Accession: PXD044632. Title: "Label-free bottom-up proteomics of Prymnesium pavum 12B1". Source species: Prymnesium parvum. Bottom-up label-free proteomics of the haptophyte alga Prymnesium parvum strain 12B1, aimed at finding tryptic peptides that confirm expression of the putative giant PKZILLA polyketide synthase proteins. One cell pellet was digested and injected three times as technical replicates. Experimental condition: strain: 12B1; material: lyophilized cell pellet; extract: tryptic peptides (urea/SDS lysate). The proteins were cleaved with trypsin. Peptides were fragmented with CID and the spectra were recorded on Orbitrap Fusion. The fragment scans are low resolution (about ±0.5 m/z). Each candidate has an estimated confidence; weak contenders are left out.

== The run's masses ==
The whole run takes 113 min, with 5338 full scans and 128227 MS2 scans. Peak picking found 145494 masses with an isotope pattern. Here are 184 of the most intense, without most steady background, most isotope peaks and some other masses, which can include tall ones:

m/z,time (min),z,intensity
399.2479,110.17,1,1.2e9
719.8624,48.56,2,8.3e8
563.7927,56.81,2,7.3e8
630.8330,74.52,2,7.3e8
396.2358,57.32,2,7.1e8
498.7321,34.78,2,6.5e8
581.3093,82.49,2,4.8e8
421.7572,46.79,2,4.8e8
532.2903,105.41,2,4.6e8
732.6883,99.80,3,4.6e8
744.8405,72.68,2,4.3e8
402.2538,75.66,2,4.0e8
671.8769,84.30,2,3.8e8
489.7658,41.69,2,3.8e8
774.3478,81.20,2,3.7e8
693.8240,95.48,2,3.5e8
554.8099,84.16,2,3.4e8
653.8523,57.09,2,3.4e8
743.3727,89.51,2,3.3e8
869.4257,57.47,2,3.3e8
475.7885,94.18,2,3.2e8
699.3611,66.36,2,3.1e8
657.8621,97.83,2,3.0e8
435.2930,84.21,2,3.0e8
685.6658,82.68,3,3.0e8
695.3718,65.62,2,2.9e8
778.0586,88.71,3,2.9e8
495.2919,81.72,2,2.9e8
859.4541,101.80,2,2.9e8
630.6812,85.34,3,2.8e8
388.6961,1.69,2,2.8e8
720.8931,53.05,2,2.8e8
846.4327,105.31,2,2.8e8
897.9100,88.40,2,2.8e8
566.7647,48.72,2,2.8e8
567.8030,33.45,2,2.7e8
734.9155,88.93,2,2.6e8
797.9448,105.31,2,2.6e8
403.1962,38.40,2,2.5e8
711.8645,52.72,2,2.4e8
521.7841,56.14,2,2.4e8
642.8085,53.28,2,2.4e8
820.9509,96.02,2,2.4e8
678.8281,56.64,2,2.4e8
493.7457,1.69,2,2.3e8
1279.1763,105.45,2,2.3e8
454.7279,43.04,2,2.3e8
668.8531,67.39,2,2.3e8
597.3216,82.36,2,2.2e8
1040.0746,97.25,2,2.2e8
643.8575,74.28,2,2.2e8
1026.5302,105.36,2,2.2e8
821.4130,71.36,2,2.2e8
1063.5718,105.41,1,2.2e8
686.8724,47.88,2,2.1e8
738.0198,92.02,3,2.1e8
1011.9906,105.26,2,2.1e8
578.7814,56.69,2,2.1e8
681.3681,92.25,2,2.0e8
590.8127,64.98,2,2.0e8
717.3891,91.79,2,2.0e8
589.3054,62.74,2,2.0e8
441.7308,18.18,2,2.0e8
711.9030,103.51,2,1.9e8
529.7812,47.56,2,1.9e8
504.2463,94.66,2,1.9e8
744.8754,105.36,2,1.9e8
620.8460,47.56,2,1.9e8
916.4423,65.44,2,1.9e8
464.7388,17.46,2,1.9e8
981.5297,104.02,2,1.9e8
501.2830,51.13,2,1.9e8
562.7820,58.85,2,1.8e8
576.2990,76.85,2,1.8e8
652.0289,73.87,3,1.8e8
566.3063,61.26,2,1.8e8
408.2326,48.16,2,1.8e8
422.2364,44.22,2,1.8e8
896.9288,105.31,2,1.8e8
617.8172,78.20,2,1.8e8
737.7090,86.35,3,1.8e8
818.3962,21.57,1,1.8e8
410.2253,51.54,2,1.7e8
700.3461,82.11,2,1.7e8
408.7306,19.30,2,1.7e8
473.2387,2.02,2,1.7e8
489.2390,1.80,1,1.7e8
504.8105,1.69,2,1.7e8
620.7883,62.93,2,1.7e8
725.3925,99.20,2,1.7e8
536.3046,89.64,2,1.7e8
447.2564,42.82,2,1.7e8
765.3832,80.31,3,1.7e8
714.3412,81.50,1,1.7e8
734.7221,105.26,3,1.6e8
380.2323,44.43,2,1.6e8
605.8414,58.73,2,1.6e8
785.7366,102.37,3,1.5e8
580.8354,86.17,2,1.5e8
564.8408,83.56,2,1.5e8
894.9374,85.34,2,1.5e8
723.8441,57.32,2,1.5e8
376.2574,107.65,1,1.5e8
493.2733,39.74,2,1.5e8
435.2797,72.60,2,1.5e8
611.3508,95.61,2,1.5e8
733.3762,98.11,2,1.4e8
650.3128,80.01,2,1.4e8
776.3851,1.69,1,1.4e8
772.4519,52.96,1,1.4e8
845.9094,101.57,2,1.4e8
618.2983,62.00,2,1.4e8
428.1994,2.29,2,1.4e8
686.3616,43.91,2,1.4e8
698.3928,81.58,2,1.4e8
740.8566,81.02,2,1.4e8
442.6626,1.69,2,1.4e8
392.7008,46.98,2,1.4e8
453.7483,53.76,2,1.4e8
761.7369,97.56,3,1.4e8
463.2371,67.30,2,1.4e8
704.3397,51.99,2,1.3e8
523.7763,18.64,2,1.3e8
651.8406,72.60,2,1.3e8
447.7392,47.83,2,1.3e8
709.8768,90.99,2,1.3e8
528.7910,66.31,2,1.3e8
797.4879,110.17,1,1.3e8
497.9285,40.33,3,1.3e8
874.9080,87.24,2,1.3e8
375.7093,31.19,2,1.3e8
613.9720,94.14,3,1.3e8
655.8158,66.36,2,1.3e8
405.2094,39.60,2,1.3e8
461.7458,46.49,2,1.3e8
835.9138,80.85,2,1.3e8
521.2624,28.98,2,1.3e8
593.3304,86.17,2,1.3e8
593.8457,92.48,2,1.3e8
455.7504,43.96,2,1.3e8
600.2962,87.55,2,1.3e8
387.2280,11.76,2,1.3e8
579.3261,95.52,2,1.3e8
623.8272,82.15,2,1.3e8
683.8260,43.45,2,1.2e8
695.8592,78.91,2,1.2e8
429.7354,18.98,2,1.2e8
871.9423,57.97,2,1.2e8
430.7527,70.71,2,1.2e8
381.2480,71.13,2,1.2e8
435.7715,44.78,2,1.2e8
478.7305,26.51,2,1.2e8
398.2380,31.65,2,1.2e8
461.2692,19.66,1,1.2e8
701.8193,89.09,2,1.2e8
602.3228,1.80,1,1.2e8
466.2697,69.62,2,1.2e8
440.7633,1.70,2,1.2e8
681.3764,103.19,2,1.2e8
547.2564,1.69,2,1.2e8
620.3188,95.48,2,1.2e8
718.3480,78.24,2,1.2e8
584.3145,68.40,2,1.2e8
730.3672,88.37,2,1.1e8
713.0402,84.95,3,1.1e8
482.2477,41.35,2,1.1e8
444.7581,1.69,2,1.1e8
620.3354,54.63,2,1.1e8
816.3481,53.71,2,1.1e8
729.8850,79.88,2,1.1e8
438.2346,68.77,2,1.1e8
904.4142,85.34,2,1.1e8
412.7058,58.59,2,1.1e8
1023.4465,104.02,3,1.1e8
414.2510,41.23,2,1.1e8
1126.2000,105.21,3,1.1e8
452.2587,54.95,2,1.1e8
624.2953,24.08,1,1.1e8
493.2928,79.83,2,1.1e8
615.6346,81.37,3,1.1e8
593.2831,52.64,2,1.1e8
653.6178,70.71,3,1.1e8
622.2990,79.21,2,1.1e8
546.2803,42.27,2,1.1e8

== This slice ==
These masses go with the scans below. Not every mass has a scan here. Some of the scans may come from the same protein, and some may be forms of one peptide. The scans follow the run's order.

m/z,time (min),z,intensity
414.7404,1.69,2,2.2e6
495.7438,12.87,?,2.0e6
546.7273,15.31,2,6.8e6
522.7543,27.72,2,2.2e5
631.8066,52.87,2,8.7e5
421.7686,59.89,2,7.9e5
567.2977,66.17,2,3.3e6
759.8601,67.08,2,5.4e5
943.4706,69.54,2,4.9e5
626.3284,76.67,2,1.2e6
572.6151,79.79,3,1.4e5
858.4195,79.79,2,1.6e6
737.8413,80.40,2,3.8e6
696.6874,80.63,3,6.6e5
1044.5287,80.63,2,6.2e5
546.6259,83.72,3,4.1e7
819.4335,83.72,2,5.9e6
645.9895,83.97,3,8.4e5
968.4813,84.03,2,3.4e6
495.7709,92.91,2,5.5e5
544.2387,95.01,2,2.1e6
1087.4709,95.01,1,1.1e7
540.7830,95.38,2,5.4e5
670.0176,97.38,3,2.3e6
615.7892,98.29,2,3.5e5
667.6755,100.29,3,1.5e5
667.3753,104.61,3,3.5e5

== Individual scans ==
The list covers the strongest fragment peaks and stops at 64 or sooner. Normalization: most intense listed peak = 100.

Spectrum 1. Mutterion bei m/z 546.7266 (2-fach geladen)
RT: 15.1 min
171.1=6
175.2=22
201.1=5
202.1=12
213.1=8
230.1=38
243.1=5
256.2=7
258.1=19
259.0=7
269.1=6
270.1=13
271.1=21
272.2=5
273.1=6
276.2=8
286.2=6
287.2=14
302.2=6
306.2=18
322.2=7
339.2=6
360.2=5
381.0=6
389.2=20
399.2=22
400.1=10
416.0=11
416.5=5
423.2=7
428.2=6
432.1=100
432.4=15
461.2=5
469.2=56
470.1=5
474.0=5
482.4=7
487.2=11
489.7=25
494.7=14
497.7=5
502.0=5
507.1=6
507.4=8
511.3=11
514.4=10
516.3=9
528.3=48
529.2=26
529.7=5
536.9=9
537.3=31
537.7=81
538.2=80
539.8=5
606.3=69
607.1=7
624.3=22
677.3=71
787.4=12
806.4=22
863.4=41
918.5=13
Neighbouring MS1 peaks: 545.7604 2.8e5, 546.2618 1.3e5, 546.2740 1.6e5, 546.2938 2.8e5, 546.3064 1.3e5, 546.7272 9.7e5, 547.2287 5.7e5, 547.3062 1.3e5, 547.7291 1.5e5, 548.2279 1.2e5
Ion assignments: y1 +R 175.2 | y2 +M 306.2 | y3 +Y 469.2 | y4 +H 606.3 | y5 +A 677.3 | y5++ 339.2 | y6 +E 806.4 | y7 +G 863.4 | y7++ 432.1 | y8++ +D 489.7 | b2 +ND 230.1 | b3 +G 287.2 | b5 +EA 487.2 | b6 +H 624.3 | b7 +Y 787.4 | b8 +M 918.5 | b2-NH3 213.1 | b3-H2O 269.1 | b3-NH3 270.1 | b4-NH3 399.2 | a2 202.1 | precursor-H2O++ 537.7 | y3 iso1 470.1 | y4 iso1 607.1
Candidates, best first: {"NDGEAHYMR": 0.99}

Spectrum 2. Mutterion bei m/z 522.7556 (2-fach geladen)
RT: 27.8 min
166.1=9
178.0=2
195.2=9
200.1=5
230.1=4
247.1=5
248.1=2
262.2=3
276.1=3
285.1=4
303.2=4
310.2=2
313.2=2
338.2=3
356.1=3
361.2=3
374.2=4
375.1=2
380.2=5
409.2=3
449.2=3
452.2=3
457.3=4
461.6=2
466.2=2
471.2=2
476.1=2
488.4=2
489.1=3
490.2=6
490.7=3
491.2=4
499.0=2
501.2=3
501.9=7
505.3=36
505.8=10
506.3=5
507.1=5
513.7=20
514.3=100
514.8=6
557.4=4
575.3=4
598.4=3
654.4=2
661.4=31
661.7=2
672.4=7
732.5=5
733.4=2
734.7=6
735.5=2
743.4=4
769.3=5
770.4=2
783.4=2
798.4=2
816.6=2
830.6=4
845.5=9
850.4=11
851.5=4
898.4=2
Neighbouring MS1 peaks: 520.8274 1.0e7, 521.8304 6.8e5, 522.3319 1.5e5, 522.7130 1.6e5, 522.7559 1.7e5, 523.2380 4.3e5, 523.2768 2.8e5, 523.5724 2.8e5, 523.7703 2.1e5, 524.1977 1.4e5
Ion assignments: y2 +DK 262.2 | y3 +V 361.2 | y7 850.4 | b2 +GH 195.2 | b3 +D 310.2 | b4 +F 457.3 | b7 +QVV 783.4 | b8 +D 898.4 | precursor-H2O++ 513.7 | y7 iso1 851.5
Candidates, best first: {"GHDFQVVDK": 0.50}

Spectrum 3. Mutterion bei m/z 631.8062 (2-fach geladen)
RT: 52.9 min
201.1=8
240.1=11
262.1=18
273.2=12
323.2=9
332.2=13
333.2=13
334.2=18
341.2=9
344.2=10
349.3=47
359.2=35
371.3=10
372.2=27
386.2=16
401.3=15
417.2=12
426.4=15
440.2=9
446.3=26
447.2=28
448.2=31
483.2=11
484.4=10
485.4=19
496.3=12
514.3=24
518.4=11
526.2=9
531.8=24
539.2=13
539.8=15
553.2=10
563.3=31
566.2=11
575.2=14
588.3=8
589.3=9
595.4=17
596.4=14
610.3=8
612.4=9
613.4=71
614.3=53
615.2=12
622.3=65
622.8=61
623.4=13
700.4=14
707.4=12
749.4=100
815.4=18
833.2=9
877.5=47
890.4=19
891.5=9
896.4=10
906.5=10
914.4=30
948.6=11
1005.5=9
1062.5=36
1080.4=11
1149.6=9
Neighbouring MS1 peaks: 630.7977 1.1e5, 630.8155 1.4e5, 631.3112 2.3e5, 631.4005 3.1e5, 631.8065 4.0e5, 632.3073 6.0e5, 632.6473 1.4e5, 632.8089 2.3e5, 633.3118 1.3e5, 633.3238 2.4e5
Ion assignments: y2 +SR 262.1 | y3 +S 349.3 | y4 +V 448.2 | y5 +D 563.3 | y6 +W 749.4 | y7 +Q 877.5 | y9 +GA 1005.5 | y10 +G 1062.5 | y10++ 531.8 | y11 +S 1149.6 | y11++ 575.2 | b2 +LS 201.1 | b5 +GGA 386.2 | b6 +Q 514.3 | b7 +W 700.4 | b8 +D 815.4 | b9 +V 914.4 | y3-NH3 332.2 | b3-H2O 240.1 | b6-H2O 496.3 | b9-H2O 896.4 | precursor-H2O++ 622.3
Candidates, best first: {"LSGGAQWDVSSR": 0.99}

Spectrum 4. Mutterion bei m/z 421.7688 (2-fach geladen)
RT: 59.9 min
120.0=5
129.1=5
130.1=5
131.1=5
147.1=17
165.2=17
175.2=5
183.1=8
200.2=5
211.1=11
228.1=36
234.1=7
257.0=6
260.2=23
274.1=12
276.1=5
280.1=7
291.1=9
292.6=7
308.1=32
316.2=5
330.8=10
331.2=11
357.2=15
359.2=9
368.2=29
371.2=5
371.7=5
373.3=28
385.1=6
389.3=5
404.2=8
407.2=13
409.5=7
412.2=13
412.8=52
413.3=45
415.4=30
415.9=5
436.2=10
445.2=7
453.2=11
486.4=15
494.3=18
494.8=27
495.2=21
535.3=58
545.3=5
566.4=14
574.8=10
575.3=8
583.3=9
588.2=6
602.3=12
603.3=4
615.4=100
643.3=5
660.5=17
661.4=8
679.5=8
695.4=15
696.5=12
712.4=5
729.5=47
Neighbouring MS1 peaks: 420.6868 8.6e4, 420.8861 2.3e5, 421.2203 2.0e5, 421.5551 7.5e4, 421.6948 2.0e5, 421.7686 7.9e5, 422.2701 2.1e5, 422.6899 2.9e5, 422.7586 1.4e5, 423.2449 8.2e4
Ion assignments: y1 +K 147.1 | y2 +L 260.2 | y3 +L 373.3 | y4 +I 486.4 | y5 +E 615.4 | y5++ 308.1 | y6 +N 729.5 | b2 +LN 228.1 | b3 +E 357.2 | b5 +IL 583.3 | y1-H2O 129.1 | y1-NH3 130.1 | y6-NH3 712.4 | b2-NH3 211.1 | b4-NH3 453.2 | b5-NH3 566.4 | b6-NH3 679.5 | a2 200.2 | precursor-H2O++ 412.8
Candidates, best first: {"LNEILLK": 0.65, "LNELIIK": 0.35}

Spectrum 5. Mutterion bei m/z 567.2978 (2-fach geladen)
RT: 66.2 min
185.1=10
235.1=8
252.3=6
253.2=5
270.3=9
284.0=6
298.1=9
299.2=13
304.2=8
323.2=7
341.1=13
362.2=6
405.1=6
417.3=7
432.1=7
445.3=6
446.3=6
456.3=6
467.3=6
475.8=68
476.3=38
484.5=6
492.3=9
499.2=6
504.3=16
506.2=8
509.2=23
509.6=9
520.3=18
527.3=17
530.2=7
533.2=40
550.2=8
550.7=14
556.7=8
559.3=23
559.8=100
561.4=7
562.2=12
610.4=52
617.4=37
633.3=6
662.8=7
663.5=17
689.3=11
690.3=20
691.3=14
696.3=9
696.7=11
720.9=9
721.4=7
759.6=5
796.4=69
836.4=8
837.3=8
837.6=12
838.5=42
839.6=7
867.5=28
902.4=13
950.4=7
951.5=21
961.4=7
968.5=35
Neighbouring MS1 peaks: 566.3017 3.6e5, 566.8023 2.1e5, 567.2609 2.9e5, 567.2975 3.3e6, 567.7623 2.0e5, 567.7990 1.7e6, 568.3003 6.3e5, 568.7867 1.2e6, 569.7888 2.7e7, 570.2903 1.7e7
Ion assignments: y2 +ER 304.2 | y3 +Q 432.1 | y5 +EQ 689.3 | y6 +F 836.4 | b2 +LA 185.1 | b3 +L 298.1 | b4 +F 445.3 | a3 270.3 | a4 417.3
Candidates, best first: {"LALFEQQER": 0.90}

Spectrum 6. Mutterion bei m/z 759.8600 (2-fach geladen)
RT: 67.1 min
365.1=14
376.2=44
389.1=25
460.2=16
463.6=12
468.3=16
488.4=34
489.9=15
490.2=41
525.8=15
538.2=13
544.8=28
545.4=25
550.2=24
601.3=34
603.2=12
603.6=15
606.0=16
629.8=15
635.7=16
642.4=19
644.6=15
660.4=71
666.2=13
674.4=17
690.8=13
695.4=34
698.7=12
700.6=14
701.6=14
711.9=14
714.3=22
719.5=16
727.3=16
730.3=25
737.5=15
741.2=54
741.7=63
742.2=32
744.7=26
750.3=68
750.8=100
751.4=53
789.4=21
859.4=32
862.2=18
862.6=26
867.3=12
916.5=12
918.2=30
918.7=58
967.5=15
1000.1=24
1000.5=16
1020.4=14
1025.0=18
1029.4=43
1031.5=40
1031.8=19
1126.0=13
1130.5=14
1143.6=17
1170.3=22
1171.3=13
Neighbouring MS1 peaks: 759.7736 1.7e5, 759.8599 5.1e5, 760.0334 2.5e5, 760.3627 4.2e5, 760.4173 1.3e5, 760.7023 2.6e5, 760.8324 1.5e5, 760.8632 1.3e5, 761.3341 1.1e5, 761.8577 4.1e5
Ion assignments: y4 376.2 | y5 +N 490.2 | y6 +L 603.2 | y7 +G 660.4 | y8 +E 789.4 | y9 +E 918.2 | y10 +L 1031.5 | y11 +V 1130.5 | b3 +MEQ 389.1 | b4 +V 488.4 | b5 +L 601.3 | b6 +E 730.3 | b7 +E 859.4 | b8 +G 916.5 | b9 +L 1029.4 | b10 +N 1143.6 | a4 460.2 | precursor-H2O++ 750.8
Candidates, best first: {"MEQVLEEGLNGSGR": 0.99}

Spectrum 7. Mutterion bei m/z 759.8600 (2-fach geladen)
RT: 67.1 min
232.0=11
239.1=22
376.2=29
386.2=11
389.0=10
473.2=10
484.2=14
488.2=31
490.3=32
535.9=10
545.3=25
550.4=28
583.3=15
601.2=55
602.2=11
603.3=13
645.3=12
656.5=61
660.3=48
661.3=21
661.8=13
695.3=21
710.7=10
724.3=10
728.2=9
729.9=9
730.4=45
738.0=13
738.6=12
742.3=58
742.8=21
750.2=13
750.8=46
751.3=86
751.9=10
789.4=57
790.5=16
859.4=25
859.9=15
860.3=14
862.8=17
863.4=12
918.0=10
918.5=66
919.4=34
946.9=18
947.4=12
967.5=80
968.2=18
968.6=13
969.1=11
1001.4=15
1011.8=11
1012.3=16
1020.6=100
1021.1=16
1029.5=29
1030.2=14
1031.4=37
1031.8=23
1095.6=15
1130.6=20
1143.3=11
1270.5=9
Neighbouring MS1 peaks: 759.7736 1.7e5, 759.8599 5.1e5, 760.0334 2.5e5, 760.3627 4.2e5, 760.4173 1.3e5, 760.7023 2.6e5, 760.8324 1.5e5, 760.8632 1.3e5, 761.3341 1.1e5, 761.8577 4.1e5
Same precursor as scan 6 and at about the same time. The peaks in common include scan 6's y4, y5, y6, y7, y8, y9, y10 and y11.
Ion assignments: y2 +GR 232.0 | y4 +GS 376.2 | y5 +N 490.3 | y6 +L 603.3 | y7 +G 660.3 | y8 +E 789.4 | y9 +E 918.5 | y10 +L 1031.4 | y11 +V 1130.6 | b4 488.2 | b5 +L 601.2 | b6 +E 730.4 | b7 +E 859.4 | b9 +GL 1029.5 | y5-NH3 473.2 | b5-H2O 583.3 | b12-NH3 1270.5 | precursor-H2O++ 751.3 | b5 iso1 602.2 | y7 iso1 661.3 | y8 iso1 790.5 | y9 iso1 919.4
Candidates, best first: {"MEQVLEEGLNGSGR": 0.99}

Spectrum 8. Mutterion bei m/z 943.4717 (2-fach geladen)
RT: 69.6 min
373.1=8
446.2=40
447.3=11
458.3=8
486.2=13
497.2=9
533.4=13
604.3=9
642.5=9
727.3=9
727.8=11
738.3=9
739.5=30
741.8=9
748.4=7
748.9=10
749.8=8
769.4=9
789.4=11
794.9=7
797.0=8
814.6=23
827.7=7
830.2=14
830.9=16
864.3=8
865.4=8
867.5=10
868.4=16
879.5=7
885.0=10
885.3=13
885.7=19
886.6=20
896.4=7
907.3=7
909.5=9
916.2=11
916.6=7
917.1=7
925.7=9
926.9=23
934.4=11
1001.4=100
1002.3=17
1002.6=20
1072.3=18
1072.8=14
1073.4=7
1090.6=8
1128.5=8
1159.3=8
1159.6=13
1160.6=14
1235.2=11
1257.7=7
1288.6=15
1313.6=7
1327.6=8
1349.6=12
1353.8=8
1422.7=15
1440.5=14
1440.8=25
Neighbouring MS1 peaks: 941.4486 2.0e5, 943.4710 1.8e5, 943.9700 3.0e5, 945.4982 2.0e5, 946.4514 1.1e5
Ion assignments: y4 446.2 | y5 +S 533.4 | y6 +A 604.3 | y8 +GQ 789.4 | y10 +PD 1001.4 | y11 +A 1072.3 | y12 +S 1159.6 | b4 486.2 | b6 +LQ 727.3 | b7 +S 814.6 | b8 +A 885.7 | b13 1353.8 | b14 +S 1440.8 | b8-H2O 867.5 | b8-NH3 868.4 | b14-H2O 1422.7 | a4 458.3 | precursor-H2O++ 934.4 | y4 iso1 447.3 | y10 iso1 1002.3
Candidates, best first: {"LIMQLQSAPDGQASPSSR": 0.99}

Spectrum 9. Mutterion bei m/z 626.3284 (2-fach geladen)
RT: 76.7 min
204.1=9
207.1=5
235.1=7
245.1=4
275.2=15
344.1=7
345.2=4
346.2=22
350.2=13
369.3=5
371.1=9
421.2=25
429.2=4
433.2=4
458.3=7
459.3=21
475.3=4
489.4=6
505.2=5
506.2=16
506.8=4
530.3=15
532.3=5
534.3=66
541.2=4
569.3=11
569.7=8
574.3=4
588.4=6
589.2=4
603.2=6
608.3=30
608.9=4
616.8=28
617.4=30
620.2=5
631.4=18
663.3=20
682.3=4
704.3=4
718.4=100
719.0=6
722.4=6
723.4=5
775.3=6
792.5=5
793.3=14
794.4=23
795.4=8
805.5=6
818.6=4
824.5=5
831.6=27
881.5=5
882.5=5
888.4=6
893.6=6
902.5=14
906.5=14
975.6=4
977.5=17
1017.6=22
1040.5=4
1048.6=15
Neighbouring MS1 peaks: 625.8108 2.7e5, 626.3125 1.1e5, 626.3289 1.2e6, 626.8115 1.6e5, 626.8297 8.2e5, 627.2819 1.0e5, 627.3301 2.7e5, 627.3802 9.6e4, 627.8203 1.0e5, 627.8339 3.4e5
Ion assignments: y2 +GK 204.1 | y3 +A 275.2 | y4 +A 346.2 | y5 +L 459.3 | y6 +A 530.3 | y7 +T 631.4 | y8 +S 718.4 | y9 +I 831.6 | y10 +A 902.5 | y11 +D 1017.6 | b2 +AY 235.1 | b3 +D 350.2 | b4 +A 421.2 | b5 +I 534.3 | b7 +ST 722.4 | b8 +A 793.3 | b9 +L 906.5 | b10 +A 977.5 | b11 +A 1048.6 | b6-H2O 603.2 | b7-H2O 704.3 | b8-H2O 775.3 | b9-H2O 888.4 | a2 207.1 | a5 506.2 | precursor-H2O++ 617.4
Candidates, best first: {"AYDAISTALAAGK": 0.99}

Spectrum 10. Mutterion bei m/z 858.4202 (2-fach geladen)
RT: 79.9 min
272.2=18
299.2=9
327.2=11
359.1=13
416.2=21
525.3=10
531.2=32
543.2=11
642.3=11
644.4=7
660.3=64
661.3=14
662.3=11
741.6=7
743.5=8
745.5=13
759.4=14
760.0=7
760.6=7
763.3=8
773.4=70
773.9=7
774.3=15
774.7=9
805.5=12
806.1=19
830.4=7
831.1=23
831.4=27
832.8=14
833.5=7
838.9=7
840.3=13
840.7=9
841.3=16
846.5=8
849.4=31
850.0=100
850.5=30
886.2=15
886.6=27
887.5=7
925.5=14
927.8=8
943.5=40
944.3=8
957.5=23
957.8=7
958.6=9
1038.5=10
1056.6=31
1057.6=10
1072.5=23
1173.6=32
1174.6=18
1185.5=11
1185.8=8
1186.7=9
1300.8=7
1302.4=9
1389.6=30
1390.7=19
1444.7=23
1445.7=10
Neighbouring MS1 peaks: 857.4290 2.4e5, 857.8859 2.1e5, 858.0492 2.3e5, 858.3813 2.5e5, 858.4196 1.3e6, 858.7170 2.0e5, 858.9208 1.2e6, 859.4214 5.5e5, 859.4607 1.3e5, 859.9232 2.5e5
Ion assignments: y2 +PR 272.2 | y3 +S 359.1 | y4 +G 416.2 | y5 +D 531.2 | y6 +E 660.3 | y7 +L 773.4 | y8 +L 886.6 | y9 +A 957.5 | y10 +D 1072.5 | y11 +T 1173.6 | y13 +SE 1389.6 | b4 327.2 | b6 +SE 543.2 | b7 +T 644.4 | b8 +D 759.4 | b9 +A 830.4 | b10 +L 943.5 | b11 +L 1056.6 | b12 +E 1185.5 | b13 +D 1300.8 | b15 +GS 1444.7 | y6-H2O 642.3 | b6-H2O 525.3 | b10-H2O 925.5 | b11-H2O 1038.5 | a4 299.2 | precursor-H2O++ 849.4 | y6 iso1 661.3 | y8 iso1 887.5 | b10 iso1 944.3 | b11 iso1 1057.6 | y11 iso1 1174.6 | y13 iso1 1390.7 | b15 iso1 1445.7
Candidates, best first: {"AVGVSETDALLEDGSPR": 0.99}

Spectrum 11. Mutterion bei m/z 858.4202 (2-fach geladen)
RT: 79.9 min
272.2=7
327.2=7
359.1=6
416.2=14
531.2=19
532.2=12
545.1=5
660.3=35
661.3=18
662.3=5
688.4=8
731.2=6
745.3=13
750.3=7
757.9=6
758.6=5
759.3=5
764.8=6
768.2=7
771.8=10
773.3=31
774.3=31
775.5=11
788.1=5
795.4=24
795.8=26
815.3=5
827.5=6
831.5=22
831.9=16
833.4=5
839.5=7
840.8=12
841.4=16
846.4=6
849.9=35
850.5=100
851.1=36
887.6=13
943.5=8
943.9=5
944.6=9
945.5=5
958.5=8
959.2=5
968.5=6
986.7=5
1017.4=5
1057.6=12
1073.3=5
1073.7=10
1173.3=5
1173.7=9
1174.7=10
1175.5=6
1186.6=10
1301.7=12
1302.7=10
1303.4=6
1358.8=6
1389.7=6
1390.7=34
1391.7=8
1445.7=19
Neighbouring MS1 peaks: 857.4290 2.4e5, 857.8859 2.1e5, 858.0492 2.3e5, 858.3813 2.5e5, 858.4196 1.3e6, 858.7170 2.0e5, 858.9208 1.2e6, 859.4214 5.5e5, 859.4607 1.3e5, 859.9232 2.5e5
Same precursor as scan 10 and at about the same time. The peaks in common include scan 10's y2, y3, y4, y5, y6, y7, y11 and y13.
Ion assignments: y2 +PR 272.2 | y3 +S 359.1 | y4 +G 416.2 | y5 +D 531.2 | y6 +E 660.3 | y7 +L 773.3 | y11 1173.7 | y13 +SE 1389.7 | y14++ +V 745.3 | b4 327.2 | b8 759.3 | b10 +AL 943.5 | precursor-H2O++ 849.9 | y6 iso1 661.3
Candidates, best first: {"AVGVSETDALLEDGSPR": 0.99}

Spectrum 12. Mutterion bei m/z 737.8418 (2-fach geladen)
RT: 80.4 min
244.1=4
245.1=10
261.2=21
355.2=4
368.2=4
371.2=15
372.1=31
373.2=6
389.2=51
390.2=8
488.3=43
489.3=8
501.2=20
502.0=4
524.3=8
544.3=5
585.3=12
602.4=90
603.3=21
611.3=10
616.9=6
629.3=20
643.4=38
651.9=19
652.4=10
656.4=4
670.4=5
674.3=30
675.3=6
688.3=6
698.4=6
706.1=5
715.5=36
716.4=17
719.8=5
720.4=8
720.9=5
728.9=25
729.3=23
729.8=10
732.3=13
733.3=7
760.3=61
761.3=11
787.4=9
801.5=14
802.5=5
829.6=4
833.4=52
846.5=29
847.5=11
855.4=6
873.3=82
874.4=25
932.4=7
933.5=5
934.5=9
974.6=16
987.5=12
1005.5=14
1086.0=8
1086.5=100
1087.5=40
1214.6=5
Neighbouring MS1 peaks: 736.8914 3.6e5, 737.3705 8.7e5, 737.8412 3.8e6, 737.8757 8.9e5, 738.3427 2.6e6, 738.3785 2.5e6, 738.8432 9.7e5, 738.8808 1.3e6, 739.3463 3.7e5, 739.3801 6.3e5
Ion assignments: none made
Candidates, best first: no confident match

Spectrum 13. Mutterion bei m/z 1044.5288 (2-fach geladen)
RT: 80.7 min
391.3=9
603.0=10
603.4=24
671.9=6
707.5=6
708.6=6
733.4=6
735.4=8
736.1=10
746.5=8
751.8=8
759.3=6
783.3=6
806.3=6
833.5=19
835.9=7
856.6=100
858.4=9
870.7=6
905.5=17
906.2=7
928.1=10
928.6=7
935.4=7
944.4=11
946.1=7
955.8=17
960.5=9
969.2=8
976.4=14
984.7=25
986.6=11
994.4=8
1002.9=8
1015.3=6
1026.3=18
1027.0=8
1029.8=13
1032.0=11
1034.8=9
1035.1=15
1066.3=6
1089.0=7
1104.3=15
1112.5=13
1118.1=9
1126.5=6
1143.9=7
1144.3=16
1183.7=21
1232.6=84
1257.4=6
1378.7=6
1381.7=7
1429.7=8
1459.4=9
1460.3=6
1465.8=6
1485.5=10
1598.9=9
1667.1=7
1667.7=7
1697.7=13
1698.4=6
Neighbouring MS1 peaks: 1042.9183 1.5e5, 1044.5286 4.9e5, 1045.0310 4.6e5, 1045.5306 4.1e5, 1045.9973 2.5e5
Ion assignments: y3 +SER 391.3 | y5 +LV 603.4 | y7 +GV 759.3 | y8 +P 856.6 | y9 +Q 984.7 | y10 +Q 1112.5 | y11 +A 1183.7 | b8 905.5 | b9 +A 976.4 | b11 +QQ 1232.6 | b15 1598.9 | b16 +V 1697.7
Candidates, best first: {"VVVYDEEAAQQPGVLVSER": 0.90}

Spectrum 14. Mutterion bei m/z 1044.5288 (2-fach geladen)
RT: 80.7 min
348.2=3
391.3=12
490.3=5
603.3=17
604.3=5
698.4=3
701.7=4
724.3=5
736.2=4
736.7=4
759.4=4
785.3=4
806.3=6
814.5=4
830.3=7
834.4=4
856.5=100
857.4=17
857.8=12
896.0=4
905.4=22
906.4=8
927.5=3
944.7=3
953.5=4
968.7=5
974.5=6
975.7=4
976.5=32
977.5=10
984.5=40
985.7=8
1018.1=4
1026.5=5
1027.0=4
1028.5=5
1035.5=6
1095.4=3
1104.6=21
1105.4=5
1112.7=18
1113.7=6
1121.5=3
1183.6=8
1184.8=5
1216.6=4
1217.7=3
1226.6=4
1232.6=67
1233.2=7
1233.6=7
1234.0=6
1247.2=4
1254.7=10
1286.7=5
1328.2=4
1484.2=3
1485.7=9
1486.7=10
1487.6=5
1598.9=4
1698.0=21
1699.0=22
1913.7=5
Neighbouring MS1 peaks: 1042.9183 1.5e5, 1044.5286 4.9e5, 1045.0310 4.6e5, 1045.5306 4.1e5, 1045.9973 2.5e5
The same precursor as scan 13 and at about the same time. Shared peaks include that scan's b16, y3, y5, y7, y8, y9, y10 and y11.
Ion assignments: y3 +SER 391.3 | y4 +V 490.3 | y5 +L 603.3 | y7 +GV 759.4 | y8 +P 856.5 | y9 +Q 984.5 | y10 +Q 1112.7 | y11 +A 1183.6 | y12 +A 1254.7 | y15++ +DEE 814.5 | y16++ +Y 896.0 | b7 834.4 | b8 +A 905.4 | b9 +A 976.5 | b10 +Q 1104.6 | b11 +Q 1232.6 | b14 +PGV 1485.7 | b15 +L 1598.9 | b16 +V 1698.0 | precursor-H2O++ 1035.5 | y5 iso1 604.3 | y8 iso1 857.4 | b8 iso1 906.4 | b9 iso1 977.5 | y9 iso1 985.7 | b10 iso1 1105.4 | y10 iso1 1113.7 | b14 iso1 1486.7 | b16 iso1 1699.0
Candidates, best first: {"VVVYDEEAAQQPGVLVSER": 0.99}

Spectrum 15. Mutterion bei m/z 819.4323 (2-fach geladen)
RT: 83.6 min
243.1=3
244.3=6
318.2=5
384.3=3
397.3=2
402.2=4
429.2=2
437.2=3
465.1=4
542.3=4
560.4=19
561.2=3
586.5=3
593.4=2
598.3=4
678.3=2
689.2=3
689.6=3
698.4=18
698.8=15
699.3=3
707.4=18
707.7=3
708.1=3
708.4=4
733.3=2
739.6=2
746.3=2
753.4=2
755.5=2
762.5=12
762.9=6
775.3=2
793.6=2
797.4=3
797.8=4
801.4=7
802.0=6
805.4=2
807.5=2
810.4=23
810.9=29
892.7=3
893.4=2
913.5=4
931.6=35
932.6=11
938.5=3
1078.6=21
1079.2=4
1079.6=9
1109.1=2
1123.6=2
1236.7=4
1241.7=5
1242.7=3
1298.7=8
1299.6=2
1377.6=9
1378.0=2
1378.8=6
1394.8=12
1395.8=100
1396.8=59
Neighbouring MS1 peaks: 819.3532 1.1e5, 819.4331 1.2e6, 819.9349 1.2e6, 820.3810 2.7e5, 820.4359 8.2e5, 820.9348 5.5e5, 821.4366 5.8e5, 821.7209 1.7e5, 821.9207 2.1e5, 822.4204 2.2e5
Ion assignments: y2 +PK 244.3 | y4 +GT 402.2 | y6 +AL 586.5 | y9 +PTF 931.6 | y10 +F 1078.6 | y11 +Y 1241.7 | y12 +G 1298.7 | y13 +P 1395.8 | y13++ 698.4 | y14++ +K 762.5 | b3 +GGK 243.1 | b5 +PG 397.3 | b6 +Y 560.4 | b7 +F 707.4 | b11 1123.6 | b12 +L 1236.7 | b14 +GT 1394.8 | y4-H2O 384.3 | y9-H2O 913.5 | b6-H2O 542.3 | b14-NH3 1377.6 | precursor-H2O++ 810.4 | b6 iso1 561.2 | y9 iso1 932.6 | y11 iso1 1242.7 | y12 iso1 1299.6 | y13 iso1 1396.8
Candidates, best first: {"GGKPGYFPTFALGTPK": 0.99}

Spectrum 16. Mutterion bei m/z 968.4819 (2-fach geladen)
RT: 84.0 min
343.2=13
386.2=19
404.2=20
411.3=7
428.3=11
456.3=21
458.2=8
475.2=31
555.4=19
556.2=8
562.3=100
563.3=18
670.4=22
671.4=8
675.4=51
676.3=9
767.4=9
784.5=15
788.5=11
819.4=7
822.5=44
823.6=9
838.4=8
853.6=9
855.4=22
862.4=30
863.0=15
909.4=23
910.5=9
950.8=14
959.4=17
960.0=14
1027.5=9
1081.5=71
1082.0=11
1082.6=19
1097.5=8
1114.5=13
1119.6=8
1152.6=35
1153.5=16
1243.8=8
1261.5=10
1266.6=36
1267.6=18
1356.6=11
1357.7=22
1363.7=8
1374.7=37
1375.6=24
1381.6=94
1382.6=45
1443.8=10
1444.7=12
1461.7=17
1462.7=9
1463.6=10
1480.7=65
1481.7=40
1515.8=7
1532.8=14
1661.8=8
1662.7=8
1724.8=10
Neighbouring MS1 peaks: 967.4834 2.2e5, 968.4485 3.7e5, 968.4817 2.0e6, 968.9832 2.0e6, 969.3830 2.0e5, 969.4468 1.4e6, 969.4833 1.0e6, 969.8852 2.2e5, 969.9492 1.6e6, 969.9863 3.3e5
Ion assignments: y3 +EQK 404.2 | y4 +A 475.2 | y5 +S 562.3 | y6 +L 675.4 | y7 +F 822.5 | y8 +S 909.4 | y10 +DG 1081.5 | y11 +A 1152.6 | y12 +N 1266.6 | y13 +D 1381.6 | y14 +V 1480.7 | y17++ +SGV 862.4 | b5 456.3 | b6 +V 555.4 | b7 +D 670.4 | b8 +N 784.5 | b9 +A 855.4 | b11 +DG 1027.5 | b12 +S 1114.5 | b13 +F 1261.5 | b14 +L 1374.7 | b15 +S 1461.7 | b16 +A 1532.8 | b17 +E 1661.8 | y3-H2O 386.2 | y4-NH3 458.2 | y13-H2O 1363.7 | y14-NH3 1463.6 | y17-H2O++ 853.6 | b8-NH3 767.4 | b9-NH3 838.4 | b12-NH3 1097.5 | b14-H2O 1356.6 | b14-NH3 1357.7 | b15-H2O 1443.8 | b15-NH3 1444.7 | b16-NH3 1515.8 | a5 428.3 | precursor-H2O++ 959.4 | b6 iso1 556.2 | y5 iso1 563.3 | b7 iso1 671.4 | y6 iso1 676.3 | y7 iso1 823.6 | y8 iso1 910.5 | y11 iso1 1153.5 | y12 iso1 1267.6 | b14 iso1 1375.6 | y13 iso1 1382.6 | y14 iso1 1481.7 | b17 iso1 1662.7
Candidates, best first: {"VISGVVDNADGSFLSAEQK": 0.99}

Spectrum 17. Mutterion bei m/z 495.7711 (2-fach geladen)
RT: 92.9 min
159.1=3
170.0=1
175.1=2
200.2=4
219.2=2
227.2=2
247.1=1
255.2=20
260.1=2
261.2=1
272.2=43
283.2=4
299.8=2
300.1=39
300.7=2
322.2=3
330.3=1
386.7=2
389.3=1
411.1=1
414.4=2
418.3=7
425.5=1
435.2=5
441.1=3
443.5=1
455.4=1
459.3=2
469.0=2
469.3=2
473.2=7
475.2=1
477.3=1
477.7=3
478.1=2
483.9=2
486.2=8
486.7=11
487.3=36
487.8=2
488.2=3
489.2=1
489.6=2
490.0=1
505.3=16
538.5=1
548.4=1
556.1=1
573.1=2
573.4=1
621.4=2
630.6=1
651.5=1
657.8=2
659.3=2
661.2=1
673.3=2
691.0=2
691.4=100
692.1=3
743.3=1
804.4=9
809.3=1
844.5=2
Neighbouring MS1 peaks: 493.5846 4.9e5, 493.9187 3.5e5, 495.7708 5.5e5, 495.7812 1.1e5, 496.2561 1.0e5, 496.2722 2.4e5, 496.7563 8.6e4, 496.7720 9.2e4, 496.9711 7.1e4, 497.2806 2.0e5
Ion assignments: y2 +IK 260.1 | y4 +GT 418.3 | y5 +S 505.3 | y6 +W 691.4 | y7 +L 804.4 | b2 +WL 300.1 | b3 +W 486.2 | b2-NH3 283.2 | a2 272.2 | precursor-H2O++ 486.7
Candidates, best first: {"WLWSGTIK": 0.99}

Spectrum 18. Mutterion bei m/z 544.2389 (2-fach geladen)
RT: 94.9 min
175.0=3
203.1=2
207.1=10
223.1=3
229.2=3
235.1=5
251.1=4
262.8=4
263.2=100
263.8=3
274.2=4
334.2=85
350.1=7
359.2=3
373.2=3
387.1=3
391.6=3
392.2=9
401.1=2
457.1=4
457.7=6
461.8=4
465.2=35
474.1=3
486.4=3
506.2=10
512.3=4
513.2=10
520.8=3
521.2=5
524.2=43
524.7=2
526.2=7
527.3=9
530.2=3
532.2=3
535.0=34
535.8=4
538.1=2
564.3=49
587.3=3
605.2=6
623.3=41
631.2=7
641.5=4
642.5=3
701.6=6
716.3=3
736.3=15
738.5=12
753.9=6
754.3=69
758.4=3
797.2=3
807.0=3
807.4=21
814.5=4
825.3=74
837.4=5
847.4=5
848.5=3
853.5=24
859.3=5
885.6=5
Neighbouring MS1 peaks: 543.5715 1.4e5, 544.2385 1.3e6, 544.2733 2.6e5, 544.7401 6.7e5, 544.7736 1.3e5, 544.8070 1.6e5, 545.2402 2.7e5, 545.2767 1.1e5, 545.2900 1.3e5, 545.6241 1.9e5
Ion assignments: y2 +PF 263.2 | y3 +A 334.2 | y4 +M 465.2 | y5 +V 564.3 | y8 +SGE 837.4 | b2 +SY 251.1 | b5 +SGE 524.2 | b6 +V 623.3 | b7 +M 754.3 | b8 +A 825.3 | b5-H2O 506.2 | b6-H2O 605.2 | b7-H2O 736.3 | b8-H2O 807.4 | a2 223.1 | precursor-H2O++ 535.0
Candidates, best first: {"SYSGEVMAPF": 0.99}

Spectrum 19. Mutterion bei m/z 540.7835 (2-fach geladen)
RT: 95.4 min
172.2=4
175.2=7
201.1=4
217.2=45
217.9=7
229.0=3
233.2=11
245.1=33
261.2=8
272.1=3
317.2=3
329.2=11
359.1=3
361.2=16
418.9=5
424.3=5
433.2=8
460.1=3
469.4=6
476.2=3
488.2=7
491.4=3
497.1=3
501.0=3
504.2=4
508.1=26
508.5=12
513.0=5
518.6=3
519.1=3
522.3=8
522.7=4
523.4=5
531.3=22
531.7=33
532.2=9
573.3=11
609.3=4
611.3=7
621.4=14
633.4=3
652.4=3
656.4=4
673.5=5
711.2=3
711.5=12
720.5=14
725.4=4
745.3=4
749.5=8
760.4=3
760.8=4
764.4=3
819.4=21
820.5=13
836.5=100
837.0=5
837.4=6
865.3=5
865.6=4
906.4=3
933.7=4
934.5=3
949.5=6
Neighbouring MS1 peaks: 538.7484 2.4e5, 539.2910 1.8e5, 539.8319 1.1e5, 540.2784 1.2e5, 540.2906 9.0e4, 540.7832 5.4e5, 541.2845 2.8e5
Ion assignments: y1 +R 175.2 | y2 +W 361.2 | y3 +F 508.1 | y4 +L 621.4 | y5 +Q 749.5 | y6 +S 836.5 | y7 +I 949.5 | b2 +MI 245.1 | b5 +SQL 573.3 | b6 +F 720.5 | b7 +W 906.4 | y6-NH3 819.4 | a2 217.2 | precursor-H2O++ 531.7 | y6-NH3 iso1 820.5
Candidates, best first: {"MISQLFWR": 0.99}

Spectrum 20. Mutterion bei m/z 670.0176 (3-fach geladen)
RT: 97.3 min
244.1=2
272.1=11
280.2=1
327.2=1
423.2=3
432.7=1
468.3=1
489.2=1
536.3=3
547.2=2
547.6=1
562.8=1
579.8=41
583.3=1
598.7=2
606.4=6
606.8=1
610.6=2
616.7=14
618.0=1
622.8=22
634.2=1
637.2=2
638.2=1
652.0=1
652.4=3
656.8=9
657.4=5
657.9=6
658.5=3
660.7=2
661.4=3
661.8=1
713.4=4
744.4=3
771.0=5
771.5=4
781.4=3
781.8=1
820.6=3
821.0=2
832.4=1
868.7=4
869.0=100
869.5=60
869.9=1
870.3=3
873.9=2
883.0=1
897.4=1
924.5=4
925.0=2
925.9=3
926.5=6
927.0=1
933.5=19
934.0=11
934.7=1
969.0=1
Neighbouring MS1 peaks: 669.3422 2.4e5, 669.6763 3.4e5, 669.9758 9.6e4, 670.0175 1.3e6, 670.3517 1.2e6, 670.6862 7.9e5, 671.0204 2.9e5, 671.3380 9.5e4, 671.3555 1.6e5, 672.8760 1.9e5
Ion assignments: y12++ 606.4 | y13++ +T 656.8 | y14++ +L 713.4 | y15++ +D 771.0 | y16++ +V 820.6 | y17++ +P 869.0 | y17+++ 579.8 | y18++ +E 933.5 | y18+++ 622.8 | b3 +AAE 272.1 | y7-H2O 661.4 | y18-H2O++ 924.5 | y18-H2O+++ 616.7
Candidates, best first: {"AAEPVDLTSFLANHAGVAPK": 0.99}

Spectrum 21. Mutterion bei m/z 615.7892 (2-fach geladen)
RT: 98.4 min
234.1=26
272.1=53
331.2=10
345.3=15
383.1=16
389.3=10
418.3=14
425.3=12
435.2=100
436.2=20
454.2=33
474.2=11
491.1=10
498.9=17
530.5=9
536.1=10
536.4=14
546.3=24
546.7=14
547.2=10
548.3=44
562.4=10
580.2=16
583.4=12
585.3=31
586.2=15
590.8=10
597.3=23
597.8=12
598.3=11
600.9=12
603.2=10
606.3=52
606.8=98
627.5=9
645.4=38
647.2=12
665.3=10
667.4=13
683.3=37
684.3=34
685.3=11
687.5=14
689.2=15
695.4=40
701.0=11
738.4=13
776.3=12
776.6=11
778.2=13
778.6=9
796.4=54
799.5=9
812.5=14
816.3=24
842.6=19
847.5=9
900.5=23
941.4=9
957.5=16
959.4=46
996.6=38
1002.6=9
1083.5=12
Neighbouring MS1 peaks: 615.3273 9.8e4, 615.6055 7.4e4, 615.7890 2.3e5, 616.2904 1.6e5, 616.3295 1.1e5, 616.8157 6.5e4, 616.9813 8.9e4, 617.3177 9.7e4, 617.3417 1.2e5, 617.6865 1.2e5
Ion assignments: y2 +PR 272.1 | y3 +Y 435.2 | y4 +L 548.3 | y5 +F 695.4 | y6 +F 842.6 | y7 +D 957.5 | b6 683.3 | b7 +L 796.4 | b8 +Y 959.4 | b6-H2O 665.3 | b8-H2O 941.4 | precursor-H2O++ 606.8 | y3 iso1 436.2
Candidates, best first: {"DGTDFFLYPR": 0.99}

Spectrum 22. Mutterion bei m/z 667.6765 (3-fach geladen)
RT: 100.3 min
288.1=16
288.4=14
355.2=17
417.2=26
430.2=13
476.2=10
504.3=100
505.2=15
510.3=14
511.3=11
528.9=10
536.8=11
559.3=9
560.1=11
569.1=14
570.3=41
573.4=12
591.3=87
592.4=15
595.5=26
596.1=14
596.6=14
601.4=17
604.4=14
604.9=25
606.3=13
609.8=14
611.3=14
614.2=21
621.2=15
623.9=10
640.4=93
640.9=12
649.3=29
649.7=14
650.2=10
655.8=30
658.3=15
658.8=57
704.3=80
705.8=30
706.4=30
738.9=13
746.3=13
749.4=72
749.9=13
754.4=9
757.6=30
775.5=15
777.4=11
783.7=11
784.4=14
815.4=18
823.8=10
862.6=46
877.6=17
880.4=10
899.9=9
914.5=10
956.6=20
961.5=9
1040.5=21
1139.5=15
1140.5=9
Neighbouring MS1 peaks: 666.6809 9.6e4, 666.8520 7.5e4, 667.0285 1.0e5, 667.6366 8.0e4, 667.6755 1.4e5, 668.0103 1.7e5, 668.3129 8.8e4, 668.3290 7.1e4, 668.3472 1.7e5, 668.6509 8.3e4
Ion assignments: y2 +LR 288.1 | y3 +E 417.2 | y4 +S 504.3 | y5 +S 591.3 | y6 +L 704.3 | y7 +A 775.5 | y8 +S 862.6 | y9 +V 961.5 | y12++ +ADA 609.8 | y18++ 823.8 | b4 355.2 | b13 1040.5 | b14 +V 1139.5 | b14++ 570.3 | b16++ +SA 649.3 | b17++ +L 705.8 | b18++ +S 749.4 | b12-H2O++ 476.2 | b16-H2O++ 640.4 | y4 iso1 505.2 | y5 iso1 592.4 | b14 iso1 1140.5
Candidates, best first: {"LAAVGAADGGADAVSALSSELR": 0.90}

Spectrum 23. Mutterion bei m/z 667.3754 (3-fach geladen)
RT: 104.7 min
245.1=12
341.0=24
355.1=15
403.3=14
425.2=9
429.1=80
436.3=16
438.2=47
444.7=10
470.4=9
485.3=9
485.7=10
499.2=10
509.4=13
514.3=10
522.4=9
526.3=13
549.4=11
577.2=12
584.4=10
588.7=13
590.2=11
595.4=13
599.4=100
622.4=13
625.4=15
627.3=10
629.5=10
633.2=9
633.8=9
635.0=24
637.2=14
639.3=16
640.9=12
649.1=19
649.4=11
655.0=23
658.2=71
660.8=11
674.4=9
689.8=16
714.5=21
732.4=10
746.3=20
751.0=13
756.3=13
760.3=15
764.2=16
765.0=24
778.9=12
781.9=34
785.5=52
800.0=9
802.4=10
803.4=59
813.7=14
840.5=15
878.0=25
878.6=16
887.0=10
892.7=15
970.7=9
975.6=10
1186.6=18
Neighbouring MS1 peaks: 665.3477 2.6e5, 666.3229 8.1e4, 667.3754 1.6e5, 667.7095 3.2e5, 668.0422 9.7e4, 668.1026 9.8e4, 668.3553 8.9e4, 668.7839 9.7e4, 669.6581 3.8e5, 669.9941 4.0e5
Ion assignments: y3 +PPK 341.0 | y4 +P 438.2 | y5 +A 509.4 | y6 +L 622.4 | y13++ 599.4 | y14++ +A 635.0 | y16++ +FL 765.0 | b7 732.4 | b8 +A 803.4 | b10++ +PP 499.2 | b15++ 689.8 | b16++ +L 746.3 | b17++ +A 781.9 | b4-H2O 355.1 | b8-H2O 785.5
Candidates, best first: {"EVGSVFLAPPPGGGLLAPPPK": 0.90}

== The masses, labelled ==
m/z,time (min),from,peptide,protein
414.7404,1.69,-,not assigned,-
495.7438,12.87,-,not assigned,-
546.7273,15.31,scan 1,NDGEAHYMR,Uncharacterized protein (A0AB34JC28)
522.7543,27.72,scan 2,GHDFQVVDK (uncertain),"SecA DEAD-like N-terminal domain-containing protein (A0AB34IZQ0), if the peptide is right"
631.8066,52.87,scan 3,LSGGAQWDVSSR,Ferredoxin (A0AB34IZD3)
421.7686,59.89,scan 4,LNEILLK (I or L uncertain),SecA DEAD-like N-terminal domain-containing protein (A0AB34IZQ0)
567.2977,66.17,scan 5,LALFEQQER,Ferredoxin (A0AB34IZD3)
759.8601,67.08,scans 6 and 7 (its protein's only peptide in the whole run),MEQVLEEGLNGSGR,Uncharacterized protein (A0AB34J767) (rests on one peptide)
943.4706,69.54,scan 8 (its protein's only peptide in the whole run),LIMQLQSAPDGQASPSSR,Uncharacterized protein (A0AB34JMN6) (rests on one peptide)
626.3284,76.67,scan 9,AYDAISTALAAGK,Peptidase M41 domain-containing protein (A0AB34IQK0)
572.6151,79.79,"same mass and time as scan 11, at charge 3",AVGVSETDALLEDGSPR,Uncharacterized protein (A0AB34J6E4)
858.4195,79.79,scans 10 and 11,AVGVSETDALLEDGSPR,Uncharacterized protein (A0AB34J6E4)
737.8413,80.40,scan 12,not assigned,-
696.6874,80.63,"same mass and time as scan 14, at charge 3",VVVYDEEAAQQPGVLVSER,Peptidase M41 domain-containing protein (A0AB34IQK0)
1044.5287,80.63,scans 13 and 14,VVVYDEEAAQQPGVLVSER,Peptidase M41 domain-containing protein (A0AB34IQK0)
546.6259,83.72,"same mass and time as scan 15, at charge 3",GGKPGYFPTFALGTPK,Uncharacterized protein (A0AB34JC28)
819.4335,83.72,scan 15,GGKPGYFPTFALGTPK,Uncharacterized protein (A0AB34JC28)
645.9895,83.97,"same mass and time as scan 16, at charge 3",VISGVVDNADGSFLSAEQK,Ferredoxin (A0AB34IZD3)
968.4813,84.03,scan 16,VISGVVDNADGSFLSAEQK,Ferredoxin (A0AB34IZD3)
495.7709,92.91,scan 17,WLWSGTIK,NECAP PHear domain-containing protein (A0AB34JM47)
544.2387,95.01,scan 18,SYSGEVMAPF,Uncharacterized protein (A0AB34JC28)
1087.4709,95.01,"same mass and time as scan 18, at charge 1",SYSGEVMAPF,Uncharacterized protein (A0AB34JC28)
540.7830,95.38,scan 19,MISQLFWR,Uncharacterized protein (A0AB34J6E4)
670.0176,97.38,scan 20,AAEPVDLTSFLANHAGVAPK,Ferredoxin (A0AB34IZD3)
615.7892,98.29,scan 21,DGTDFFLYPR,SecA DEAD-like N-terminal domain-containing protein (A0AB34IZQ0)
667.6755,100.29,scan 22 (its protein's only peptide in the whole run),LAAVGAADGGADAVSALSSELR,KIF-binding protein (A0AB34JNV3) (rests on one peptide)
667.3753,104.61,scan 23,EVGSVFLAPPPGGGLLAPPPK,NECAP PHear domain-containing protein (A0AB34JM47)

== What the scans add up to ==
- Scans 1, 15 and 18: 3 peptides of Uncharacterized protein (AB1Y20_023070, A0AB34JC28). These scans cover residues 152-176 and 248-257 of its 257 residues.
- Scans 3, 5, 16 and 20: 4 peptides of Ferredoxin (AB1Y20_004818, A0AB34IZD3). These scans cover residues 45-64, 149-169 and 297-315 of its 342 residues.
- Scans 4 and 21: 2 peptides of SecA DEAD-like N-terminal domain-containing protein (AB1Y20_006905, A0AB34IZQ0). These scans cover residues 1284-1290 and 1343-1352 of its 2180 residues. Scan 2 may belong here too.
- Scans 9, 13 and 14: 2 peptides of Peptidase M41 domain-containing protein (AB1Y20_012196, A0AB34IQK0). These scans cover residues 235-253 and 323-335 of its 386 residues.
- Scans 10, 11 and 19: 2 peptides of Uncharacterized protein (AB1Y20_003867, A0AB34J6E4). These scans cover residues 75-82 and 140-156 of its 447 residues.
- Scans 17 and 23: 2 peptides of NECAP PHear domain-containing protein (AB1Y20_017755, A0AB34JM47). These scans cover residues 42-49 and 183-203 of its 250 residues.